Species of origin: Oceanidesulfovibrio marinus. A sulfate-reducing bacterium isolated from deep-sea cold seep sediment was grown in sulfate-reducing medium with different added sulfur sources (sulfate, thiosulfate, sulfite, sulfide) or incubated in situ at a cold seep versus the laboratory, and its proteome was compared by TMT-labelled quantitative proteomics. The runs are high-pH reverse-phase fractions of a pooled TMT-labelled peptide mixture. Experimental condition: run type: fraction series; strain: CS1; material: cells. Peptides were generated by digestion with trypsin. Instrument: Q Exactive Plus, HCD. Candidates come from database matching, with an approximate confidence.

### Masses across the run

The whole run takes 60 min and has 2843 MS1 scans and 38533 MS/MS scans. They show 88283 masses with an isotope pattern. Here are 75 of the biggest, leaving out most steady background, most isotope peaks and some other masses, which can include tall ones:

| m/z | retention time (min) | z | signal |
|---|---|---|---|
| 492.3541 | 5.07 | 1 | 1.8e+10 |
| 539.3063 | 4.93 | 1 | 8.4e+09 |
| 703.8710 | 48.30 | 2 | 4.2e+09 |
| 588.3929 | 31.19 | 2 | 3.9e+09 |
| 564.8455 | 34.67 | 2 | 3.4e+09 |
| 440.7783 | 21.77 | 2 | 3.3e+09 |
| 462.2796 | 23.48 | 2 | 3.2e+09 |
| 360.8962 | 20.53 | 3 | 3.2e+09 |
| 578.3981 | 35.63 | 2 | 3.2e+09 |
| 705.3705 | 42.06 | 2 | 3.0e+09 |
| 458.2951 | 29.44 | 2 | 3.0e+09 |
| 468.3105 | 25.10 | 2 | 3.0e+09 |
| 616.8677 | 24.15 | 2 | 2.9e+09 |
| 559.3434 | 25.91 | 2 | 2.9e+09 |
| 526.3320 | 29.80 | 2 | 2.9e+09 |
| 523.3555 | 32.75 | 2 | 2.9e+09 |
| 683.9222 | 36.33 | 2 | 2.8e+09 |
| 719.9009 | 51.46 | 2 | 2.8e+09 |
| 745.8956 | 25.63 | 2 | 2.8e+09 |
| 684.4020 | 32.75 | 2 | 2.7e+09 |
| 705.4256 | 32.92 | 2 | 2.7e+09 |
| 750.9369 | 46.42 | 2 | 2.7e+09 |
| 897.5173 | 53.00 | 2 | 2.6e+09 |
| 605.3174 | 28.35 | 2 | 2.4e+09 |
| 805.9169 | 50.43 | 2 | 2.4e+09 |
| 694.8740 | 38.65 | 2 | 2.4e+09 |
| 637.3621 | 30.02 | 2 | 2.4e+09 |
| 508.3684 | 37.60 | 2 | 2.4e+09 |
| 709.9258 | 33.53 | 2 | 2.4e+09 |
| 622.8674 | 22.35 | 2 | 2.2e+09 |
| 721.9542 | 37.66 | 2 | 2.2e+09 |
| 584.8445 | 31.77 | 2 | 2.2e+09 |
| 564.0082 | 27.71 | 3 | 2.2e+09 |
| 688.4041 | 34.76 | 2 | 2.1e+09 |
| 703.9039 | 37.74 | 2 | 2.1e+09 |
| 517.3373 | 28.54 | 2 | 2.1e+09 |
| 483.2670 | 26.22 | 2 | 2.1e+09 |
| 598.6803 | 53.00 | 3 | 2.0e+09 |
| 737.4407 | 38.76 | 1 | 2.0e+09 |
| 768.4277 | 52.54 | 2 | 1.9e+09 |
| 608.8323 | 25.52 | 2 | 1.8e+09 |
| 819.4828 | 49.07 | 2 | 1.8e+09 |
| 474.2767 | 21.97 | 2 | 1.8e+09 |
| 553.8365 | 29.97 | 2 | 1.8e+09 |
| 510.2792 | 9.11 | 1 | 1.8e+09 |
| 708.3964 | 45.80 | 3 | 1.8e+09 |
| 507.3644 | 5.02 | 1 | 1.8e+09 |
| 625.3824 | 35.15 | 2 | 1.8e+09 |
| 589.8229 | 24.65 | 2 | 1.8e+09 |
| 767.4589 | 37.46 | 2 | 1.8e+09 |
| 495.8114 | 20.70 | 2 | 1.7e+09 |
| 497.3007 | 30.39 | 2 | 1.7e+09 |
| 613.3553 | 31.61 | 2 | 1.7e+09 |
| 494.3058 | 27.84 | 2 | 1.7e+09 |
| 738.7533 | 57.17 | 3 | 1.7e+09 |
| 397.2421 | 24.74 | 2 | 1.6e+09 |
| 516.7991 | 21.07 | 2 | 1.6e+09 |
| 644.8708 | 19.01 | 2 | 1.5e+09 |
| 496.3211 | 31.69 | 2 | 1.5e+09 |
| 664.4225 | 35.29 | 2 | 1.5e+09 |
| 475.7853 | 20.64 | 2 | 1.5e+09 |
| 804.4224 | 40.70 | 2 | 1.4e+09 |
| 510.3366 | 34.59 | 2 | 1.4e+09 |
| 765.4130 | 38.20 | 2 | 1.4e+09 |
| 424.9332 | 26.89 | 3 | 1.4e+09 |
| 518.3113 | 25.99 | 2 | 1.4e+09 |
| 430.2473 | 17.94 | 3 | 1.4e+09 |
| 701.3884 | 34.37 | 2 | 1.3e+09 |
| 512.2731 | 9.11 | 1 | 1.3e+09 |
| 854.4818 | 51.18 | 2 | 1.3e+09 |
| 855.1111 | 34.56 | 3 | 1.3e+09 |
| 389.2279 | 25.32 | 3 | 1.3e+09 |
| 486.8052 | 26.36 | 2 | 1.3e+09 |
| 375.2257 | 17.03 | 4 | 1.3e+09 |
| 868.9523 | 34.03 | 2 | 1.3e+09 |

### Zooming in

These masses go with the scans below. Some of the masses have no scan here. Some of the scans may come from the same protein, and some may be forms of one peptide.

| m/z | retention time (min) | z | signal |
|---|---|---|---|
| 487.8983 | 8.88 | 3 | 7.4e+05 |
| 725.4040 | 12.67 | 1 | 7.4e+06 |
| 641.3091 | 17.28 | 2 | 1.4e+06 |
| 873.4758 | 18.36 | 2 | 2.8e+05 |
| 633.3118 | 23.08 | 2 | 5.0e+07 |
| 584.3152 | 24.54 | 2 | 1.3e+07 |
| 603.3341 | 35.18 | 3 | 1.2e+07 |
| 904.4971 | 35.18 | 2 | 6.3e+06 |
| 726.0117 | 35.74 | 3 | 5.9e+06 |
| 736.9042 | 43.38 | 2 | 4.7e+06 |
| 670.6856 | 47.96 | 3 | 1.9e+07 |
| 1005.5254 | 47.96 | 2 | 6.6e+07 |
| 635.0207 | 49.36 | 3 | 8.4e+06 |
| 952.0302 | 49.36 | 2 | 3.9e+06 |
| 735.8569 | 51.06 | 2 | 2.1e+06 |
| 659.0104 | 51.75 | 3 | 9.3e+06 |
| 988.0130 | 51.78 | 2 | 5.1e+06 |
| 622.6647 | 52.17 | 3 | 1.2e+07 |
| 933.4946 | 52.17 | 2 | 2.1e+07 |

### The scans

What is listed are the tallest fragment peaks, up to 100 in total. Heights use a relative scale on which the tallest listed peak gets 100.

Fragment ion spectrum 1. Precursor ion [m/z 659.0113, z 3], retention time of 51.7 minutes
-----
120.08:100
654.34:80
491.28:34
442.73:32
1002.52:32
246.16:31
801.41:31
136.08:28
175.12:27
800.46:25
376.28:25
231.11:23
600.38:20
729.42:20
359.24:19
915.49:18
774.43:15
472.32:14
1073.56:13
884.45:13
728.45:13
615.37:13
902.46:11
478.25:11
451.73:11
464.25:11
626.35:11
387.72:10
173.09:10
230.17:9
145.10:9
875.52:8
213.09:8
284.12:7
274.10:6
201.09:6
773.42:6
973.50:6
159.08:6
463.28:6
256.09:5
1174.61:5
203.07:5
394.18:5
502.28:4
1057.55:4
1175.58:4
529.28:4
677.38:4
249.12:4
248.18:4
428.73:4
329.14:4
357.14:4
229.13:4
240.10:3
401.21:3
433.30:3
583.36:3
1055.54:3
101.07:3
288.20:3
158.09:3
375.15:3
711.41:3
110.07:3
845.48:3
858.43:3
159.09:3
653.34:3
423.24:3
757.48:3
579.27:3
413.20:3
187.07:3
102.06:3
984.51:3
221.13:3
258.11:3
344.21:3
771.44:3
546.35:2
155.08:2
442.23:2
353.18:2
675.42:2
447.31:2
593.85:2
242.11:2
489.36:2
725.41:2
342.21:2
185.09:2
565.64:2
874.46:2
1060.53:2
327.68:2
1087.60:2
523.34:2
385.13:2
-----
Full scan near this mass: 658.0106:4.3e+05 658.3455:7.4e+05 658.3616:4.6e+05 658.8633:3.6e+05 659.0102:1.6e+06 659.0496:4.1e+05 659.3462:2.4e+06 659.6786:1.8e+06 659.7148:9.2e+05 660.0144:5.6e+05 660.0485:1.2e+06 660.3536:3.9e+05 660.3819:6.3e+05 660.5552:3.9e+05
Fragment annotation: y1 at 175.12, y2 at 246.16, y3 at 359.24, y4 at 472.32, y5 at 600.38, y6 at 729.42, y7 at 800.46, y8 at 915.49, y9 at 1002.52, y10 at 1073.56, y11 at 1174.61, b2 at 344.21, b3 at 491.28, b4 at 654.34, b5 at 801.41, b6 at 902.46, b7 at 973.50, b8 at 1060.53, y1-NH3 at 158.09, y2-NH3 at 229.13, y3-NH3 at 342.21, y5-NH3 at 583.36, y6-H2O at 711.41, y9-H2O at 984.51, y10-H2O at 1055.54, b6-H2O at 884.45, a3 at 463.28, a4 at 626.35, a5 at 773.42, a6 at 874.46, p-NH3³⁺ at 653.34, internal-TA-CO at 145.10, internal-TA-H2O at 155.08, internal-AS at 159.08, internal-TA at 173.09, internal-DA at 187.07, internal-AE at 201.09, internal-SD at 203.07, internal-FT-CO at 221.13, internal-FT-H2O at 231.11, internal-EQ-H2O at 240.10, internal-FT at 249.12, internal-ASD-H2O at 256.09, internal-EQ at 258.11, internal-ASD at 274.10, internal-AEQ at 329.14, internal-TASD at 375.15, internal-AEQL at 442.23, Q immonium at 101.07, E immonium at 102.06, F immonium at 120.08, Y immonium at 136.08, intact tag at 230.17
Best match: (tmt)-GGFYFTASDAEQLLAR - 99%
From: Thioredoxin domain-containing protein (E8L03_17265, A0ABX6NIV0)

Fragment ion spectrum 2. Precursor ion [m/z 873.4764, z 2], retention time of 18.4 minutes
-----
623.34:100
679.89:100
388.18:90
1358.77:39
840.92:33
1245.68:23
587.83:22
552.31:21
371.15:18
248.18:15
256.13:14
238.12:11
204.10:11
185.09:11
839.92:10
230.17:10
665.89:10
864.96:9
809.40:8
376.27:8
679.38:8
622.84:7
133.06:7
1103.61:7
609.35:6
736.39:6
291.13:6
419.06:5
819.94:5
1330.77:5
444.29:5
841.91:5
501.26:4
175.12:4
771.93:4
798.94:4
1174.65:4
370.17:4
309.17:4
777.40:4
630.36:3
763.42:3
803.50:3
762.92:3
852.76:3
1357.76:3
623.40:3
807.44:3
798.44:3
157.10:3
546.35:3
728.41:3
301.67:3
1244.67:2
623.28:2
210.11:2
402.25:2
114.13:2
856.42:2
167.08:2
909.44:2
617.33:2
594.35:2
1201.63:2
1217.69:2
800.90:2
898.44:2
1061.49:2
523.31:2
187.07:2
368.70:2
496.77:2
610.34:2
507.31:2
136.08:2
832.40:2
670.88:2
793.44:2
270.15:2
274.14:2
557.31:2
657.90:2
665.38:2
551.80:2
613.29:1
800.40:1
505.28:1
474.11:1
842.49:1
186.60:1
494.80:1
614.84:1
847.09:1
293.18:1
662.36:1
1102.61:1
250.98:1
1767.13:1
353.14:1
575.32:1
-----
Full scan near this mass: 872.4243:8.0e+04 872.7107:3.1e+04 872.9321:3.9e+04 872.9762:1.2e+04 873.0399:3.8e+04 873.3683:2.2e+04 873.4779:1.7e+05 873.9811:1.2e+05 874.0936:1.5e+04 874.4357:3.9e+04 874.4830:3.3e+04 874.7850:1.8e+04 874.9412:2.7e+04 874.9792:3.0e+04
Fragment annotation: y1 at 133.06, y2 at 204.10, y3 at 291.13, y4 at 388.18, y5 at 501.26, b3 at 803.50, b6 at 1103.61, b6²⁺ at 552.31, b7 at 1174.65, b7²⁺ at 587.83, b8 at 1245.68, b8²⁺ at 623.34, b9 at 1358.77, b9²⁺ at 679.89, b10²⁺ at 728.41, b11²⁺ at 771.93, b12²⁺ at 807.44, y2-NH3 at 187.07, y4-H2O at 370.17, y4-NH3 at 371.15, b9-H2O²⁺ at 670.88, b11-H2O²⁺ at 762.92, b12-H2O²⁺ at 798.44, a8 at 1217.69, a9 at 1330.77, p-NH3²⁺ at 864.96, internal-PS-CO at 157.10, internal-PS-H2O at 167.08, internal-PS at 185.09, internal-PSA-H2O at 238.12, internal-PSA at 256.13, intact tag at 230.17, b11-H2O²⁺ 13C at 763.42, b12-H2O²⁺ 13C at 798.94
Best match: (tmt)-SK(tmt)EGQDAAIPSAN - 99%
From: Thioredoxin domain-containing protein (E8L03_17265, A0ABX6NIV0)

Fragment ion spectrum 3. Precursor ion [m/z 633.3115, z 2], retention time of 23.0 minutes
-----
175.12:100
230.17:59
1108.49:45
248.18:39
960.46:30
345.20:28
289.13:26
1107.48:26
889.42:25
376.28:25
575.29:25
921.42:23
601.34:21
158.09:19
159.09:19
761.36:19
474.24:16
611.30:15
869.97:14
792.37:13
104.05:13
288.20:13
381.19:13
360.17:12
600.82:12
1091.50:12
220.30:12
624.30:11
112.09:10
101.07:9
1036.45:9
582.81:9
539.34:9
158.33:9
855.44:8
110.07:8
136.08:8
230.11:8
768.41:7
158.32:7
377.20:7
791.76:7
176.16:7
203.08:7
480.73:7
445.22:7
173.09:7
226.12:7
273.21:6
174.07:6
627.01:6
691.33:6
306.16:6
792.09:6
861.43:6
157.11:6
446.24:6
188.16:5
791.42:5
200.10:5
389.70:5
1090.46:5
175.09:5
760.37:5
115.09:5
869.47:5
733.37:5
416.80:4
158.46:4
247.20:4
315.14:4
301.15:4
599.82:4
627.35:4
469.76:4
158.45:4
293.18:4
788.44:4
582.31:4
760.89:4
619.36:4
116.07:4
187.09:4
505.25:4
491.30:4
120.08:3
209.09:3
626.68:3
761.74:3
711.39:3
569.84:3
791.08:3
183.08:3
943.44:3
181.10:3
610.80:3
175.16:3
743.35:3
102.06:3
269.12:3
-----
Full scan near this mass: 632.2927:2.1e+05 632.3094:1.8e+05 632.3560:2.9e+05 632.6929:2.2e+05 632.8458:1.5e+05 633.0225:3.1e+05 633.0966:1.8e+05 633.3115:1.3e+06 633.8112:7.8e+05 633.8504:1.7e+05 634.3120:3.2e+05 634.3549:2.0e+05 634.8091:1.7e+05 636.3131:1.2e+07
Fragment annotation: y1 at 175.12, y2 at 306.16, y3 at 377.20, y4 at 505.25, y5 at 691.33, y6 at 792.37, y7 at 921.42, b1 at 345.20, b2 at 474.24, b3 at 575.29, b4 at 761.36, b5 at 889.42, b6 at 960.46, b7 at 1091.50, y1-H2O at 157.11, y1-NH3 at 158.09, y2-NH3 at 289.13, y3-NH3 at 360.17, b4-H2O at 743.35, b6-NH3 at 943.44, a2 at 446.24, a4 at 733.37, a5 at 861.43, p-H2O²⁺ at 624.30, Q immonium at 101.07, E immonium at 102.06, M immonium at 104.05, R-NH3 immonium at 112.09, W immonium at 159.09, intact tag at 230.17
Best match: (tmt)-DETWQAMR - 99%
From: Thioredoxin domain-containing protein (E8L03_17265, A0ABX6NIV0)

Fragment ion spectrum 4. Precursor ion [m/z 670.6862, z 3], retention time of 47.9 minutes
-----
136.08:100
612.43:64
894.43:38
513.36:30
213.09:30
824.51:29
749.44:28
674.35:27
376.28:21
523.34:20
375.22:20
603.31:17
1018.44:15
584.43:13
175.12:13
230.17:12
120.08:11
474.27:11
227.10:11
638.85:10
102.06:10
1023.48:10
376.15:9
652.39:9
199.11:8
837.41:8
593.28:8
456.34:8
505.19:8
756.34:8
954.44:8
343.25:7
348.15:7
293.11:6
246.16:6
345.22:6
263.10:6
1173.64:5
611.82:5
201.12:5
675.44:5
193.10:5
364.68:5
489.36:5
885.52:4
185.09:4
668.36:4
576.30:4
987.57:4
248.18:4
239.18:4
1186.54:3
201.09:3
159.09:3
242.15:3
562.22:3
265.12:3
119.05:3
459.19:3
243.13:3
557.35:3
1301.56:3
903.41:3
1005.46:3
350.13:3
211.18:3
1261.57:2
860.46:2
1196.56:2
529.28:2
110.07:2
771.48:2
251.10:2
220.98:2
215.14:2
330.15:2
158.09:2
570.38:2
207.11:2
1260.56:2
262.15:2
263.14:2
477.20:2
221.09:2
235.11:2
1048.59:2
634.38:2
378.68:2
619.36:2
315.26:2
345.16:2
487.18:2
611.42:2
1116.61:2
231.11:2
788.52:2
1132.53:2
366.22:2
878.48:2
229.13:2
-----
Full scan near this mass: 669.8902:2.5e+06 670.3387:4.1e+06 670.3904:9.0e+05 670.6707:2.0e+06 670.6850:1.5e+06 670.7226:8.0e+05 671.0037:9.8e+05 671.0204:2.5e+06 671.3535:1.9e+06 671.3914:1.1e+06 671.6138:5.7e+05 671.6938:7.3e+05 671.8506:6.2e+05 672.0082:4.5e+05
Fragment annotation: y1 at 175.12, y2 at 246.16, y3 at 345.22, y4 at 474.27, y5 at 603.31, y6 at 674.35, y7 at 837.41, y8 at 894.43, y9 at 1023.48, y10 at 1186.54, y11 at 1301.56, b1 at 343.25, b2 at 456.34, b3 at 513.36, b4 at 612.43, b6 at 824.51, b7 at 987.57, b8 at 1116.61, b9 at 1173.64, y1-NH3 at 158.09, y2-NH3 at 229.13, y9-H2O at 1005.46, a1 at 315.26, a4 at 584.43, internal-PD-CO at 185.09, internal-GY-CO at 193.10, internal-AE at 201.09, internal-YA-CO at 207.11, internal-PD at 213.09, internal-GY at 221.09, internal-YA at 235.11, internal-YE-CO at 265.12, internal-YE at 293.11, internal-YEG at 350.13, internal-PDY at 376.15, internal-PDYE at 505.19, internal-PDYEG at 562.22, E immonium at 102.06, Y immonium at 136.08, intact tag at 230.17
Best match: (tmt)-LLGVPDYEGYAEEVAR - 99%
From: Thioredoxin domain-containing protein (E8L03_17265, A0ABX6NIV0)

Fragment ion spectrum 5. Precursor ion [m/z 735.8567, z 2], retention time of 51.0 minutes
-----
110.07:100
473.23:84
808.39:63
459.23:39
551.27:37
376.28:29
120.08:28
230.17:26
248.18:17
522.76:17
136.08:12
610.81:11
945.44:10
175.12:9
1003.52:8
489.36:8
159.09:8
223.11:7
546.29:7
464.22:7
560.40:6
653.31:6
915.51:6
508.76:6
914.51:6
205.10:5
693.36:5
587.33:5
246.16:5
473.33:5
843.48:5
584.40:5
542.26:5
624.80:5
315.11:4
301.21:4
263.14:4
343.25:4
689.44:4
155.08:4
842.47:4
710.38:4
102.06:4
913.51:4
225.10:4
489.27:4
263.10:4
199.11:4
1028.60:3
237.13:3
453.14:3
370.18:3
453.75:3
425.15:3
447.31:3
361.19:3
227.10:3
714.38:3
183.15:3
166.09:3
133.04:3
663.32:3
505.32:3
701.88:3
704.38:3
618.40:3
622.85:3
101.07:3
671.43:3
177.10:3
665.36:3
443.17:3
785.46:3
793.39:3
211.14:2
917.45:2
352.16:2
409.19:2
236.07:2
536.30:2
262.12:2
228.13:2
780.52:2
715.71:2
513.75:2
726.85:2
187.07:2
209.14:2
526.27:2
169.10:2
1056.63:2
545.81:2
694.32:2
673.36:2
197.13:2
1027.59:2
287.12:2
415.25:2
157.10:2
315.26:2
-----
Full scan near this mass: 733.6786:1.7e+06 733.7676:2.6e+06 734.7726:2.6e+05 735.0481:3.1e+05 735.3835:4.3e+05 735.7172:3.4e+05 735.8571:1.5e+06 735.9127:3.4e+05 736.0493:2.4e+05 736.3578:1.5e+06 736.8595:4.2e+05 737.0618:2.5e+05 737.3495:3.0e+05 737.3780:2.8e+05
Fragment annotation: y1 at 166.09, y2 at 223.11, y3 at 370.18, y5 at 526.27, y6 at 663.32, b1 at 301.21, b3 at 415.25, b4 at 546.29, b5 at 693.36, b6 at 808.39, b7 at 945.44, b7²⁺ at 473.23, b8²⁺ at 522.76, b9²⁺ at 551.27, b10²⁺ at 624.80, b11²⁺ at 653.31, y2-H2O at 205.10, y4-H2O at 409.19, b7-H2O²⁺ at 464.22, b8-H2O²⁺ at 513.75, b9-H2O²⁺ at 542.26, a7 at 917.45, p-H2O²⁺ at 726.85, internal-VG at 157.10, internal-HV-CO at 209.14, internal-HV at 237.13, internal-GFG at 262.12, internal-FD at 263.10, internal-DHV at 352.16, internal-VGFG at 361.19, H immonium at 110.07, F immonium at 120.08, intact tag at 230.17
Best match: (tmt)-AGGMFDHVGFGF - 99%
From: Thioredoxin domain-containing protein (E8L03_17265, A0ABX6NIV0)

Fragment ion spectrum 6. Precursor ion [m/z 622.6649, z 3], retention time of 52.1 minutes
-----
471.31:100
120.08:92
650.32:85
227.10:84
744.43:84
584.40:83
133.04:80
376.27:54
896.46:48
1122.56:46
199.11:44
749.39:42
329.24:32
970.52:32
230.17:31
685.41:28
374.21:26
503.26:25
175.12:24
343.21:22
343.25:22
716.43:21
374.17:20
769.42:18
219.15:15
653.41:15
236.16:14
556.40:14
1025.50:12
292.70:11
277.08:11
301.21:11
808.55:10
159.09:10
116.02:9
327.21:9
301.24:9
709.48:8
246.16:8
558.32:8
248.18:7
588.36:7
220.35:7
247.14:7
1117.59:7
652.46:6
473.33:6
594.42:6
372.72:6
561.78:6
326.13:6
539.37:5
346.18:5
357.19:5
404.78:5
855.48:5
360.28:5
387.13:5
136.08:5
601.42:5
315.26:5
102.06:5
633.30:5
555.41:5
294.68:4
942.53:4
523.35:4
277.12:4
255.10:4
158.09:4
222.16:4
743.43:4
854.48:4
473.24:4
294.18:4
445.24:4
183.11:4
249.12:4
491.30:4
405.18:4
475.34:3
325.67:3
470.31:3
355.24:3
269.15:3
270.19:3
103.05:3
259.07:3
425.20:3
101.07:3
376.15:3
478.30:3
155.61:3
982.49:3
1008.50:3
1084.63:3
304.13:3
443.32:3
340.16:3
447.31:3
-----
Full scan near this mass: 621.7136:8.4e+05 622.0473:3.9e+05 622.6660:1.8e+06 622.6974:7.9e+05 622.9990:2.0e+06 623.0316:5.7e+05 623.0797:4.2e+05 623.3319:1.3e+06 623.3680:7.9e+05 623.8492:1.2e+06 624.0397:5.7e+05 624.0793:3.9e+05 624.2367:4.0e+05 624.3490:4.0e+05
Fragment annotation: y1 at 175.12, y2 at 246.16, y3 at 374.21, y4 at 503.26, y5 at 650.32, y5²⁺ at 325.67, y6 at 749.39, y7 at 896.46, y8 at 1025.50, y9 at 1122.56, y9²⁺ at 561.78, b1 at 343.25, b2 at 471.31, b3 at 584.40, b4 at 744.43, b6 at 970.52, b7 at 1117.59, y1-NH3 at 158.09, y3-NH3 at 357.19, y5-NH3 at 633.30, a1 at 315.26, a2 at 443.32, a3 at 556.40, a4 at 716.43, a6 at 942.53, internal-PE-CO at 199.11, internal-FV-CO at 219.15, internal-PE at 227.10, internal-FV at 247.14, internal-EF-CO at 249.12, internal-EF at 277.12, internal-PEF at 374.17, internal-C(cam)PE at 387.13, internal-FEQ at 405.18, internal-PEFV at 473.24, Q immonium at 101.07, E immonium at 102.06, F immonium at 120.08, C(cam) immonium at 133.04, intact tag at 230.17
Best match: (tmt)-LQLC(cam)PEFVFEQAR - 99%
From: Malto-oligosyltrehalose synthase (treY, A0ABX6NFD4)
Probable second peptide in the scan: (tmt)-LPVIGVM(ox)EVPPDK(tmt), charge 3, m/z 623.37; its peaks: y1 at 376.27, y2 at 491.30, b3 at 539.37, y3 at 588.36, b4 at 652.46, y4 at 685.41, b5 at 709.48, b6 at 808.55, b8 at 1084.63

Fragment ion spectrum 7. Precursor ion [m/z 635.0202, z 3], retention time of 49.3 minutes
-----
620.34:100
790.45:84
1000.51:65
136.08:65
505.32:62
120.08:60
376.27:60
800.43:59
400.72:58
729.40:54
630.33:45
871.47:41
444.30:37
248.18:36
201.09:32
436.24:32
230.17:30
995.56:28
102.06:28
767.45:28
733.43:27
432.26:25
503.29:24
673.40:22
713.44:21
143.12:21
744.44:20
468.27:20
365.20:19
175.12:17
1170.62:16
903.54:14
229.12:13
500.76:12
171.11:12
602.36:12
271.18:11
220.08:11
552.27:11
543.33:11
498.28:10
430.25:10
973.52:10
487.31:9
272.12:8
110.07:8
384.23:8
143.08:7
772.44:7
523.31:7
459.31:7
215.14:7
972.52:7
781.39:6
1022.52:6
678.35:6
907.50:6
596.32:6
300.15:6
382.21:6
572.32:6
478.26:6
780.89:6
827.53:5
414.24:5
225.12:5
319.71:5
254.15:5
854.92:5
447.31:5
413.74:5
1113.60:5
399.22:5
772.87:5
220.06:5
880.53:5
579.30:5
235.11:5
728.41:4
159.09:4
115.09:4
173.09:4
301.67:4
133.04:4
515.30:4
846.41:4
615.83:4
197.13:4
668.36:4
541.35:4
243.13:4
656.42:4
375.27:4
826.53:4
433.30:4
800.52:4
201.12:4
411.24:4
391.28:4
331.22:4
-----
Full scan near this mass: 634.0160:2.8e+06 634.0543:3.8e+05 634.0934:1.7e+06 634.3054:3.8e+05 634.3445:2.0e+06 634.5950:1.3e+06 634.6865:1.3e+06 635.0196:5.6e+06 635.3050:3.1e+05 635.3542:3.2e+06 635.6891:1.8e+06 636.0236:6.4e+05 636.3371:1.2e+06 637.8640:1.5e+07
Fragment annotation: y1 at 376.27, y2 at 505.32, y3 at 620.34, y4 at 733.43, y5 at 790.45, y6 at 903.54, b3 at 515.30, b4 at 630.33, b5 at 729.40, b6 at 800.43, b7 at 871.47, b8 at 1000.51, b9 at 1113.60, b10 at 1170.62, y3-H2O²⁺ at 301.67, y5-H2O at 772.44, a3 at 487.31, a8 at 972.52, internal-AAE at 272.12, internal-ELG at 300.15, internal-LGID at 399.22, E immonium at 102.06, intact tag at 230.17
Best match: (tmt)-GLDDVAAELGIDEK(tmt) - 99%
From: Thioredoxin domain-containing protein (E8L03_17265, A0ABX6NIV0)

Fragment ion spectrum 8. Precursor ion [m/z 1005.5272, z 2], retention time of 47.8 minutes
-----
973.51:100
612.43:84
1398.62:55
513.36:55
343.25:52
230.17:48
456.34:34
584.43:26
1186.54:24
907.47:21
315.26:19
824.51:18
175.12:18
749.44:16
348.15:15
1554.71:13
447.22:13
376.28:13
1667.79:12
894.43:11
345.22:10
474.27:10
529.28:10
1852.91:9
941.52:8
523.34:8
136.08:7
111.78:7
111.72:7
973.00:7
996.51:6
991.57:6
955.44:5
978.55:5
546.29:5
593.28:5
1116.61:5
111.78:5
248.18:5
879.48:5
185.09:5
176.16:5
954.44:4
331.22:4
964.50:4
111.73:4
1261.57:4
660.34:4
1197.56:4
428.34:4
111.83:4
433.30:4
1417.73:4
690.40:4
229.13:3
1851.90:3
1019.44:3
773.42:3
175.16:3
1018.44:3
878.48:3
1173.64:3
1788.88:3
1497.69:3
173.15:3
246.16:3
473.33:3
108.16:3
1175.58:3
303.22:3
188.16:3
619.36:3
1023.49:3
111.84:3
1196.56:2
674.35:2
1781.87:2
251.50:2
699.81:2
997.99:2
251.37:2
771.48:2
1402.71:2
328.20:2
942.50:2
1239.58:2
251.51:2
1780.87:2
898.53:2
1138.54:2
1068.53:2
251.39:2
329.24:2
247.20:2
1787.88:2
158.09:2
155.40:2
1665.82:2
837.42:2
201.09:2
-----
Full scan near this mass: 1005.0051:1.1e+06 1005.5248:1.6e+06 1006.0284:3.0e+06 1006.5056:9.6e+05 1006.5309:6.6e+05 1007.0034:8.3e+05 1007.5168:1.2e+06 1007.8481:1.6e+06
Same neutral mass as scan 4, in a different charge state and at about the same time. Recurring here: that scan's b9, y1, y2, y3, y4, y6, y8 and y10.
Fragment annotation: y1 at 175.12, y2 at 246.16, y3 at 345.22, y4 at 474.27, y6 at 674.35, y8 at 894.43, y10 at 1186.54, y12 at 1398.62, y12²⁺ at 699.81, y13 at 1497.69, y14 at 1554.71, y15 at 1667.79, b1 at 343.25, b2 at 456.34, b3 at 513.36, b4 at 612.43, b6 at 824.51, b8 at 1116.61, b9 at 1173.64, b13 at 1665.82, y1-NH3 at 158.09, y2-NH3 at 229.13, y3-NH3 at 328.20, a1 at 315.26, a2 at 428.34, a4 at 584.43, p-H2O²⁺ at 996.51, internal-AE at 201.09, Y immonium at 136.08, intact tag at 230.17
Best match: (tmt)-LLGVPDYEGYAEEVAR - 99%
From: Thioredoxin domain-containing protein (E8L03_17265, A0ABX6NIV0)

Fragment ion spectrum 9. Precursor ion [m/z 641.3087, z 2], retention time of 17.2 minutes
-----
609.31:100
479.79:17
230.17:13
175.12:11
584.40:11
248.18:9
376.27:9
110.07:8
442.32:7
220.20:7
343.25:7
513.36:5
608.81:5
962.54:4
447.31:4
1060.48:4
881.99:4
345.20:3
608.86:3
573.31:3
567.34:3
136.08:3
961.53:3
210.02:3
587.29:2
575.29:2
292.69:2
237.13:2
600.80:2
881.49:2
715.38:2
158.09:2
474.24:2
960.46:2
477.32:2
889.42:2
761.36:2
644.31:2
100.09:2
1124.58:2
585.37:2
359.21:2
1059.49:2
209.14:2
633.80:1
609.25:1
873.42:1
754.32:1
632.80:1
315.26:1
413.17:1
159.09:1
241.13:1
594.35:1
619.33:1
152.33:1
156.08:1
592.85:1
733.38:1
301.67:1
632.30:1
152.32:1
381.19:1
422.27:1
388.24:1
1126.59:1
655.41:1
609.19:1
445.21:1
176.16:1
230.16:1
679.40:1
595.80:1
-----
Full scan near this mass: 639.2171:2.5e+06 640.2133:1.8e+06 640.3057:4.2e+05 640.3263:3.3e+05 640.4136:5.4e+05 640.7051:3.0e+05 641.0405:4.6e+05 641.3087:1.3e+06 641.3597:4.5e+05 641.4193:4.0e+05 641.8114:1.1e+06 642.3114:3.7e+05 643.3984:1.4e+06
Against scan 3, the neutral mass is about 15.99 Da heavier. Shared peaks include scan 3's b1, b2, b3, b4, b5, b6 and y1.
Fragment annotation: y1 at 175.12, b1 at 345.20, b2 at 474.24, b3 at 575.29, b4 at 761.36, b5 at 889.42, b6 at 960.46, y1-NH3 at 158.09, y7-CH4SO at 873.42, a4 at 733.38, p-CH4SO²⁺ at 609.31, p-H2O²⁺ at 632.30, p-NH3²⁺ at 632.80, W immonium at 159.09, intact tag at 230.17
Best match: (tmt)-DETWQAM(ox)R - 90%
From: Thioredoxin domain-containing protein (E8L03_17265, A0ABX6NIV0)

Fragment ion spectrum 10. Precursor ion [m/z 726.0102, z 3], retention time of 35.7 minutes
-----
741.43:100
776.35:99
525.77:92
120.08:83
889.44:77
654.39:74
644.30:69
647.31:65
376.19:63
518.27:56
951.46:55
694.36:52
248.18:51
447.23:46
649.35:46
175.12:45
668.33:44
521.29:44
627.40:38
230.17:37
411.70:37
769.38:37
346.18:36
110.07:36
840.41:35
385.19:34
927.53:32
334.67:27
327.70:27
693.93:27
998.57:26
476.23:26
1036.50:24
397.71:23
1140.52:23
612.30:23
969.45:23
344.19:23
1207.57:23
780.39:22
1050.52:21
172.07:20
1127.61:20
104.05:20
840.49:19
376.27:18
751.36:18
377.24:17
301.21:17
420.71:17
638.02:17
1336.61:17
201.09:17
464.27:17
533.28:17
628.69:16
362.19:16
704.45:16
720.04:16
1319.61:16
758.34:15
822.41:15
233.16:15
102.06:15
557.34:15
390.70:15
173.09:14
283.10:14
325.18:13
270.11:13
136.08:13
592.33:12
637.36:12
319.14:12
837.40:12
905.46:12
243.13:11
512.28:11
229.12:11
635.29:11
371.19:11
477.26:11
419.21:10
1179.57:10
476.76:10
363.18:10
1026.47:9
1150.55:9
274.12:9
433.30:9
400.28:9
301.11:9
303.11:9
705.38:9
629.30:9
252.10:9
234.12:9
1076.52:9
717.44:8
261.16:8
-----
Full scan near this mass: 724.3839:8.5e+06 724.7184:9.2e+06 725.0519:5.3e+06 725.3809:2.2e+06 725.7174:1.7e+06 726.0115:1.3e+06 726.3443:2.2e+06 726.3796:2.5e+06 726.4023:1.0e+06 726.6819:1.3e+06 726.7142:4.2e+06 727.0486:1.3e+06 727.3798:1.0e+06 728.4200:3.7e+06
Fragment annotation: y1 at 175.12, y3 at 346.18, y4 at 447.23, y5 at 518.27, y6 at 647.31, y7 at 776.35, y8 at 889.44, y9 at 1036.50, y10 at 1150.55, y11 at 1207.57, y12 at 1336.61, b1 at 301.21, b2 at 464.27, b3 at 521.29, b4 at 668.33, b5 at 769.38, b6 at 840.41, b7 at 969.45, b8 at 1026.47, b9 at 1140.52, y6-H2O at 629.30, y7-H2O at 758.34, b5-CH4SO at 705.38, b5-H2O at 751.36, b7-CH4SO at 905.46, b9-CH4SO at 1076.52, internal-EGN-H2O at 283.10, internal-EGN at 301.11, internal-GNF at 319.14, E immonium at 102.06, M immonium at 104.05, F immonium at 120.08, Y immonium at 136.08, intact tag at 230.17
Best match: (tmt)-AYGM(ox)TAEGNFLEEATGNR - 99%
From: Thioredoxin domain-containing protein (E8L03_17265, A0ABX6NIV0)

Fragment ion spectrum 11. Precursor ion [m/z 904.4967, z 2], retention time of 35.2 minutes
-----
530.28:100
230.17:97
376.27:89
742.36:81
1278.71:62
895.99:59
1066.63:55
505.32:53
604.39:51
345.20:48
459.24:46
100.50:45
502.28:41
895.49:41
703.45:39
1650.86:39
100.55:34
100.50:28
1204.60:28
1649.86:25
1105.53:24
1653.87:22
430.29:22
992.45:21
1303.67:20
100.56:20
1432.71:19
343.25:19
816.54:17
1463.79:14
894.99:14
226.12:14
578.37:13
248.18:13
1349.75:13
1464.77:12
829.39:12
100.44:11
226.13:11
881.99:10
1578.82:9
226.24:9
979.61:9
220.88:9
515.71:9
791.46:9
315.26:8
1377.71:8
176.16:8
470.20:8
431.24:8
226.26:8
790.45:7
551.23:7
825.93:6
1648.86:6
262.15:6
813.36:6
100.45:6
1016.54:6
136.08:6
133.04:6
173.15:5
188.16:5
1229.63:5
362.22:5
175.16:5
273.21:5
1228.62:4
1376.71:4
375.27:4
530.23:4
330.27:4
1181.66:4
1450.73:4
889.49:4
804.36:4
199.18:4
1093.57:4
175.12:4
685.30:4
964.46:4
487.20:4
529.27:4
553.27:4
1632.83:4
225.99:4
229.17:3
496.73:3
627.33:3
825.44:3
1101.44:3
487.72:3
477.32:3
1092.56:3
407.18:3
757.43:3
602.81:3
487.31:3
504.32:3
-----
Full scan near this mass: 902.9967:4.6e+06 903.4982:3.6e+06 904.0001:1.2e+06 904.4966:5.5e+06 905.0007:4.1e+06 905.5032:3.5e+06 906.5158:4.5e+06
Fragment annotation: y1 at 376.27, y2 at 505.32, y3 at 604.39, y4 at 703.45, y5 at 816.54, y6 at 979.61, y7 at 1066.63, y8 at 1181.66, y9 at 1278.71, y10 at 1349.75, y11 at 1463.79, b1 at 345.20, b2 at 459.24, b3 at 530.28, b4 at 627.33, b5 at 742.36, b6 at 829.39, b7 at 992.45, b8 at 1105.53, b9 at 1204.60, b10 at 1303.67, b11 at 1432.71, y2-H2O at 487.31, a2 at 431.24, a3 at 502.28, a7 at 964.46, p-H2O²⁺ at 895.49, p-NH3²⁺ at 895.99, Y immonium at 136.08, intact tag at 230.17
Best match: (tmt)-DNAPDSYIVVEK(tmt) - 99%
From: Malto-oligosyltrehalose synthase (treY, A0ABX6NFD4)

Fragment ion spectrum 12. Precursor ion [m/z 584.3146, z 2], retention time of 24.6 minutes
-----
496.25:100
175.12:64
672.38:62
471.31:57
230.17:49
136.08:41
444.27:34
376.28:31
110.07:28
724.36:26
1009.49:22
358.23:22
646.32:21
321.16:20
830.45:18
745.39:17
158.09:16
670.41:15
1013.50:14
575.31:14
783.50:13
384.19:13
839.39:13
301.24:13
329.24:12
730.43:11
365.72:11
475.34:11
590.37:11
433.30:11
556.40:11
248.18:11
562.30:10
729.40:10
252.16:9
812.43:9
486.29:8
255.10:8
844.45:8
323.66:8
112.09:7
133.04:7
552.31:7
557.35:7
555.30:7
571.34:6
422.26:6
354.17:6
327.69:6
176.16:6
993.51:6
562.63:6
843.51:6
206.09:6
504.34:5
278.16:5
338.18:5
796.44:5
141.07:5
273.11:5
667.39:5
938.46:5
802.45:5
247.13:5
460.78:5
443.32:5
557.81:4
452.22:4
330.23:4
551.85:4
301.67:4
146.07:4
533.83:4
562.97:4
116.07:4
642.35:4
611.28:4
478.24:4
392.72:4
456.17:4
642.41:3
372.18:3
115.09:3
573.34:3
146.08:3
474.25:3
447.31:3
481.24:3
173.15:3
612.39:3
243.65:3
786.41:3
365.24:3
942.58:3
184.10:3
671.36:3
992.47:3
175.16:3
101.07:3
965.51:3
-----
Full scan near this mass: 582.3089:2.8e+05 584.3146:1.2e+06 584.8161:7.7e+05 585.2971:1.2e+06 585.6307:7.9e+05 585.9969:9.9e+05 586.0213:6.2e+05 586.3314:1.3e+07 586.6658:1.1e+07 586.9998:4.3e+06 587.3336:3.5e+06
Fragment annotation: y1 at 175.12, y2 at 338.18, y4 at 496.25, y5 at 611.28, y6 at 724.36, y7 at 839.39, b1 at 329.24, b2 at 444.27, b3 at 557.35, b4 at 672.38, b5 at 729.40, b6 at 830.45, b7 at 993.51, y1-NH3 at 158.09, y2-NH3 at 321.16, y4-H2O at 478.24, b6-H2O at 812.43, a1 at 301.24, a6 at 802.45, a7 at 965.51, p-H2O²⁺ at 575.31, R-NH3 immonium at 112.09, Y immonium at 136.08, intact tag at 230.17
Best match: (tmt)-VDLDGTYR - 99%
From: PilZ domain-containing protein (E8L03_17400, A0ABX6NLM9)

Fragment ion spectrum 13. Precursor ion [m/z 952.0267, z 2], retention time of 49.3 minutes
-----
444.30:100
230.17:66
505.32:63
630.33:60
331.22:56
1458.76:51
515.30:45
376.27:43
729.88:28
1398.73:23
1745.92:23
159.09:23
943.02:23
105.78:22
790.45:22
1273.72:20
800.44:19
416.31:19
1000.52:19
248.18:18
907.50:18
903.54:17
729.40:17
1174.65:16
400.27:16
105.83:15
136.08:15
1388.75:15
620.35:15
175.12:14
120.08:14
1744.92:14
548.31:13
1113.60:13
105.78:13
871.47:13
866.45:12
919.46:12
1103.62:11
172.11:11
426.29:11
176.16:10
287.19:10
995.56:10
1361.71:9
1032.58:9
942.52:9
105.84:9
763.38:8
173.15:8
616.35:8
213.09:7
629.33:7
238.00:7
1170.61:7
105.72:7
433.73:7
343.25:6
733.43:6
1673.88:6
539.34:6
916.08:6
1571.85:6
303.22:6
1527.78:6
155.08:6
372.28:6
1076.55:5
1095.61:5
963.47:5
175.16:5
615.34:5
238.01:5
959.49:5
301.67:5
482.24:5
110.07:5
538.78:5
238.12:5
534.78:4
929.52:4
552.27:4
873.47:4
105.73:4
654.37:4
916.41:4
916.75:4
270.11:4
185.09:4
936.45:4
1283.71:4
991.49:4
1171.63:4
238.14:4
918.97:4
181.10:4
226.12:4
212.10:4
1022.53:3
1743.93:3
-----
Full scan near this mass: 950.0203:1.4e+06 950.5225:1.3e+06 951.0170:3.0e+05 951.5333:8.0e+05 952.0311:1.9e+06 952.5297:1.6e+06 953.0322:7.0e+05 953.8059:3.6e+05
Same neutral mass as scan 7, at another charge and at about the same time. The peaks in common include that scan's b9, b10, y1, y2, y3, y4, y5 and y6.
Fragment annotation: y1 at 376.27, y2 at 505.32, y3 at 620.35, y4 at 733.43, y5 at 790.45, y6 at 903.54, y7 at 1032.58, y8 at 1103.62, y9 at 1174.65, y10 at 1273.72, y11 at 1388.75, b1 at 287.19, b2 at 400.27, b3 at 515.30, b4 at 630.33, b5 at 729.40, b6 at 800.44, b7 at 871.47, b8 at 1000.52, b9 at 1113.60, b10 at 1170.61, b11 at 1283.71, b12 at 1398.73, b13 at 1527.78, a2 at 372.28, p-H2O²⁺ at 943.02, intact tag at 230.17
Best match: (tmt)-GLDDVAAELGIDEK(tmt) - 99%
From: Thioredoxin domain-containing protein (E8L03_17265, A0ABX6NIV0)

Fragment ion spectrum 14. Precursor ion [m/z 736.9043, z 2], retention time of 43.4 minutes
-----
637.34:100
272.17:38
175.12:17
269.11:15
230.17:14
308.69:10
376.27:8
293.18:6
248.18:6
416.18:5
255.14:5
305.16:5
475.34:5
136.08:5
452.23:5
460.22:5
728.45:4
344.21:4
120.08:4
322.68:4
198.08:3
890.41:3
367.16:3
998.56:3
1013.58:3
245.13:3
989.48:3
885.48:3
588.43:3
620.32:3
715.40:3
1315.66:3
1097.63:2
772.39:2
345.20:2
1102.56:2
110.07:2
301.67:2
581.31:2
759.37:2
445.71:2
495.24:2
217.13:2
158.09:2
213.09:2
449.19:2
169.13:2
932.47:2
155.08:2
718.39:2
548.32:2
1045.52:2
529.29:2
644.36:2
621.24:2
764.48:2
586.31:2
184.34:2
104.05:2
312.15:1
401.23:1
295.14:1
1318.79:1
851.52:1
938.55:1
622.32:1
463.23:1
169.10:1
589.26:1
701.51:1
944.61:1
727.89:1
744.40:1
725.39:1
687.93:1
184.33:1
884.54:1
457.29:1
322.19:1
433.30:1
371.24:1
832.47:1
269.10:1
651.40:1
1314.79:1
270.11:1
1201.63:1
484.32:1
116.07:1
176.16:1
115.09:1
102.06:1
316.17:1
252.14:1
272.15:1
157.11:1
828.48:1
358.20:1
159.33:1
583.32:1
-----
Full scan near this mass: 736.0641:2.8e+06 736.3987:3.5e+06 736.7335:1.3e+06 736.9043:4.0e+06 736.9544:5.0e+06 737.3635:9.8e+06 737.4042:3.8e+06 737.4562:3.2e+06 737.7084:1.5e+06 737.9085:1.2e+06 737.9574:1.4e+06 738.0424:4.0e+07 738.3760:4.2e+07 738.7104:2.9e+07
Fragment annotation: y1 at 175.12, y2 at 272.17, y3 at 371.24, y4 at 484.32, y8 at 884.54, y9 at 1013.58, b1 at 345.20, b2 at 460.22, b3 at 589.26, b5 at 759.37, b6 at 890.41, b7 at 989.48, b8 at 1102.56, b9 at 1201.63, y1-H2O at 157.11, y1-NH3 at 158.09, y2-NH3 at 255.14, p-H2O²⁺ at 727.89, E immonium at 102.06, M immonium at 104.05, intact tag at 230.17
Best match: (tmt)-DDEAVMVLVPR - 99%
From: Malto-oligosyltrehalose synthase (treY, A0ABX6NFD4)

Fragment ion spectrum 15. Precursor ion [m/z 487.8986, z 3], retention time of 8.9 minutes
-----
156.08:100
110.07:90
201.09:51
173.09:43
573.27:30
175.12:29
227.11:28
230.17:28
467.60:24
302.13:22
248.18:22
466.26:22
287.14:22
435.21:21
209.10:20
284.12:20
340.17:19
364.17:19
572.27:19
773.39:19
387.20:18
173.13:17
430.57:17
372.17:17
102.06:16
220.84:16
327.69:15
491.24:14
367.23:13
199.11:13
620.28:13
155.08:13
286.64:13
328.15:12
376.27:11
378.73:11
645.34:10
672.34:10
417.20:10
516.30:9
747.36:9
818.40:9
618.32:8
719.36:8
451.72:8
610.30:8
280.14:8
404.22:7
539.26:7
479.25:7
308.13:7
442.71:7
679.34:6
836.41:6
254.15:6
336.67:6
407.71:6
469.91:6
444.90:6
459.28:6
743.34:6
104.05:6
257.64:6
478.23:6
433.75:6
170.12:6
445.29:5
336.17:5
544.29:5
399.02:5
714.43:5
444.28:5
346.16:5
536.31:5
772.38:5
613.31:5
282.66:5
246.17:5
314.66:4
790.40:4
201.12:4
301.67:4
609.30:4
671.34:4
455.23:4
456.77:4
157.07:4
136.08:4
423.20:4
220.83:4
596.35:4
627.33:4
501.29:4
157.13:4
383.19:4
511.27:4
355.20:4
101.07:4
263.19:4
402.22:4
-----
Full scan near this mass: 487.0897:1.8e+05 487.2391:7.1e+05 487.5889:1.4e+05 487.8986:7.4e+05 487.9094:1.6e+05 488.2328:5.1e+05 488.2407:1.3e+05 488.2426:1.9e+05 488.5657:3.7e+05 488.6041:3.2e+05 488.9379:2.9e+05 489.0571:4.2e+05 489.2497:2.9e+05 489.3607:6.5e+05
Fragment annotation: y1 at 175.12, y4 at 491.24, y5 at 620.28, y6 at 719.36, b1 at 367.23, b2²⁺ at 257.64, b4²⁺ at 314.66, b5 at 743.34, b5²⁺ at 372.17, y5-NH3²⁺ at 302.13, b4-H2O at 610.30, b5-CH4SO at 679.34, E immonium at 102.06, M immonium at 104.05, H immonium at 110.07, intact tag at 230.17
Best match: (tmt)-HM(ox)GGDVENMAR - 99%
From: Malto-oligosyltrehalose synthase (treY, A0ABX6NFD4)

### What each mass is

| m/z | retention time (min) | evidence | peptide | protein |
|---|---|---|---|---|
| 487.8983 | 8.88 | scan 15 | (tmt)-HM(ox)GGDVENMAR | treY |
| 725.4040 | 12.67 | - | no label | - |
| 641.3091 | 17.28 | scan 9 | (tmt)-DETWQAM(ox)R | Thioredoxin domain-containing protein (A0ABX6NIV0) |
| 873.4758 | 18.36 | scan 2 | (tmt)-SK(tmt)EGQDAAIPSAN | Thioredoxin domain-containing protein (A0ABX6NIV0) |
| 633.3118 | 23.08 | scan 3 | (tmt)-DETWQAMR | Thioredoxin domain-containing protein (A0ABX6NIV0) |
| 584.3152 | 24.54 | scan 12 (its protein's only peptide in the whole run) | (tmt)-VDLDGTYR | PilZ domain-containing protein (A0ABX6NLM9) (rests on one peptide) |
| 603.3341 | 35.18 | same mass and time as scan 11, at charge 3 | (tmt)-DNAPDSYIVVEK(tmt) | treY |
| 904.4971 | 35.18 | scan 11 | (tmt)-DNAPDSYIVVEK(tmt) | treY |
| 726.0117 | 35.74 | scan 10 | (tmt)-AYGM(ox)TAEGNFLEEATGNR | Thioredoxin domain-containing protein (A0ABX6NIV0) |
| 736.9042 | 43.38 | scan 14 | (tmt)-DDEAVMVLVPR | treY |
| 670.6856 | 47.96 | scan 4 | (tmt)-LLGVPDYEGYAEEVAR | Thioredoxin domain-containing protein (A0ABX6NIV0) |
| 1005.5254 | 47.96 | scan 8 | (tmt)-LLGVPDYEGYAEEVAR | Thioredoxin domain-containing protein (A0ABX6NIV0) |
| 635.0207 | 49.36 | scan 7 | (tmt)-GLDDVAAELGIDEK(tmt) | Thioredoxin domain-containing protein (A0ABX6NIV0) |
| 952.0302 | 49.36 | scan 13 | (tmt)-GLDDVAAELGIDEK(tmt) | Thioredoxin domain-containing protein (A0ABX6NIV0) |
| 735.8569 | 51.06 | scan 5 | (tmt)-AGGMFDHVGFGF | Thioredoxin domain-containing protein (A0ABX6NIV0) |
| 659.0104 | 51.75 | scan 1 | (tmt)-GGFYFTASDAEQLLAR | Thioredoxin domain-containing protein (A0ABX6NIV0) |
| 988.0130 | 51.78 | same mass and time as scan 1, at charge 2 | (tmt)-GGFYFTASDAEQLLAR | Thioredoxin domain-containing protein (A0ABX6NIV0) |
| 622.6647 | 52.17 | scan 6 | (tmt)-LQLC(cam)PEFVFEQAR | treY |
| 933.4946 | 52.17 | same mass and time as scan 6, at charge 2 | (tmt)-LQLC(cam)PEFVFEQAR | treY |

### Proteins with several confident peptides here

- Scans 1, 2, 3, 4, 5, 7, 8, 9, 10 and 13: 7 peptides of Thioredoxin domain-containing protein (E8L03_17265, A0ABX6NIV0). These scans cover residues 244-255, 355-372, 383-396, 529-557, 570-585 and 623-630 of its 696 residues.
- Scans 6, 11, 14 and 15: 4 peptides of Malto-oligosyltrehalose synthase (treY, A0ABX6NFD4). These scans cover residues 11-23, 351-362, 430-440 and 860-870 of its 934 residues.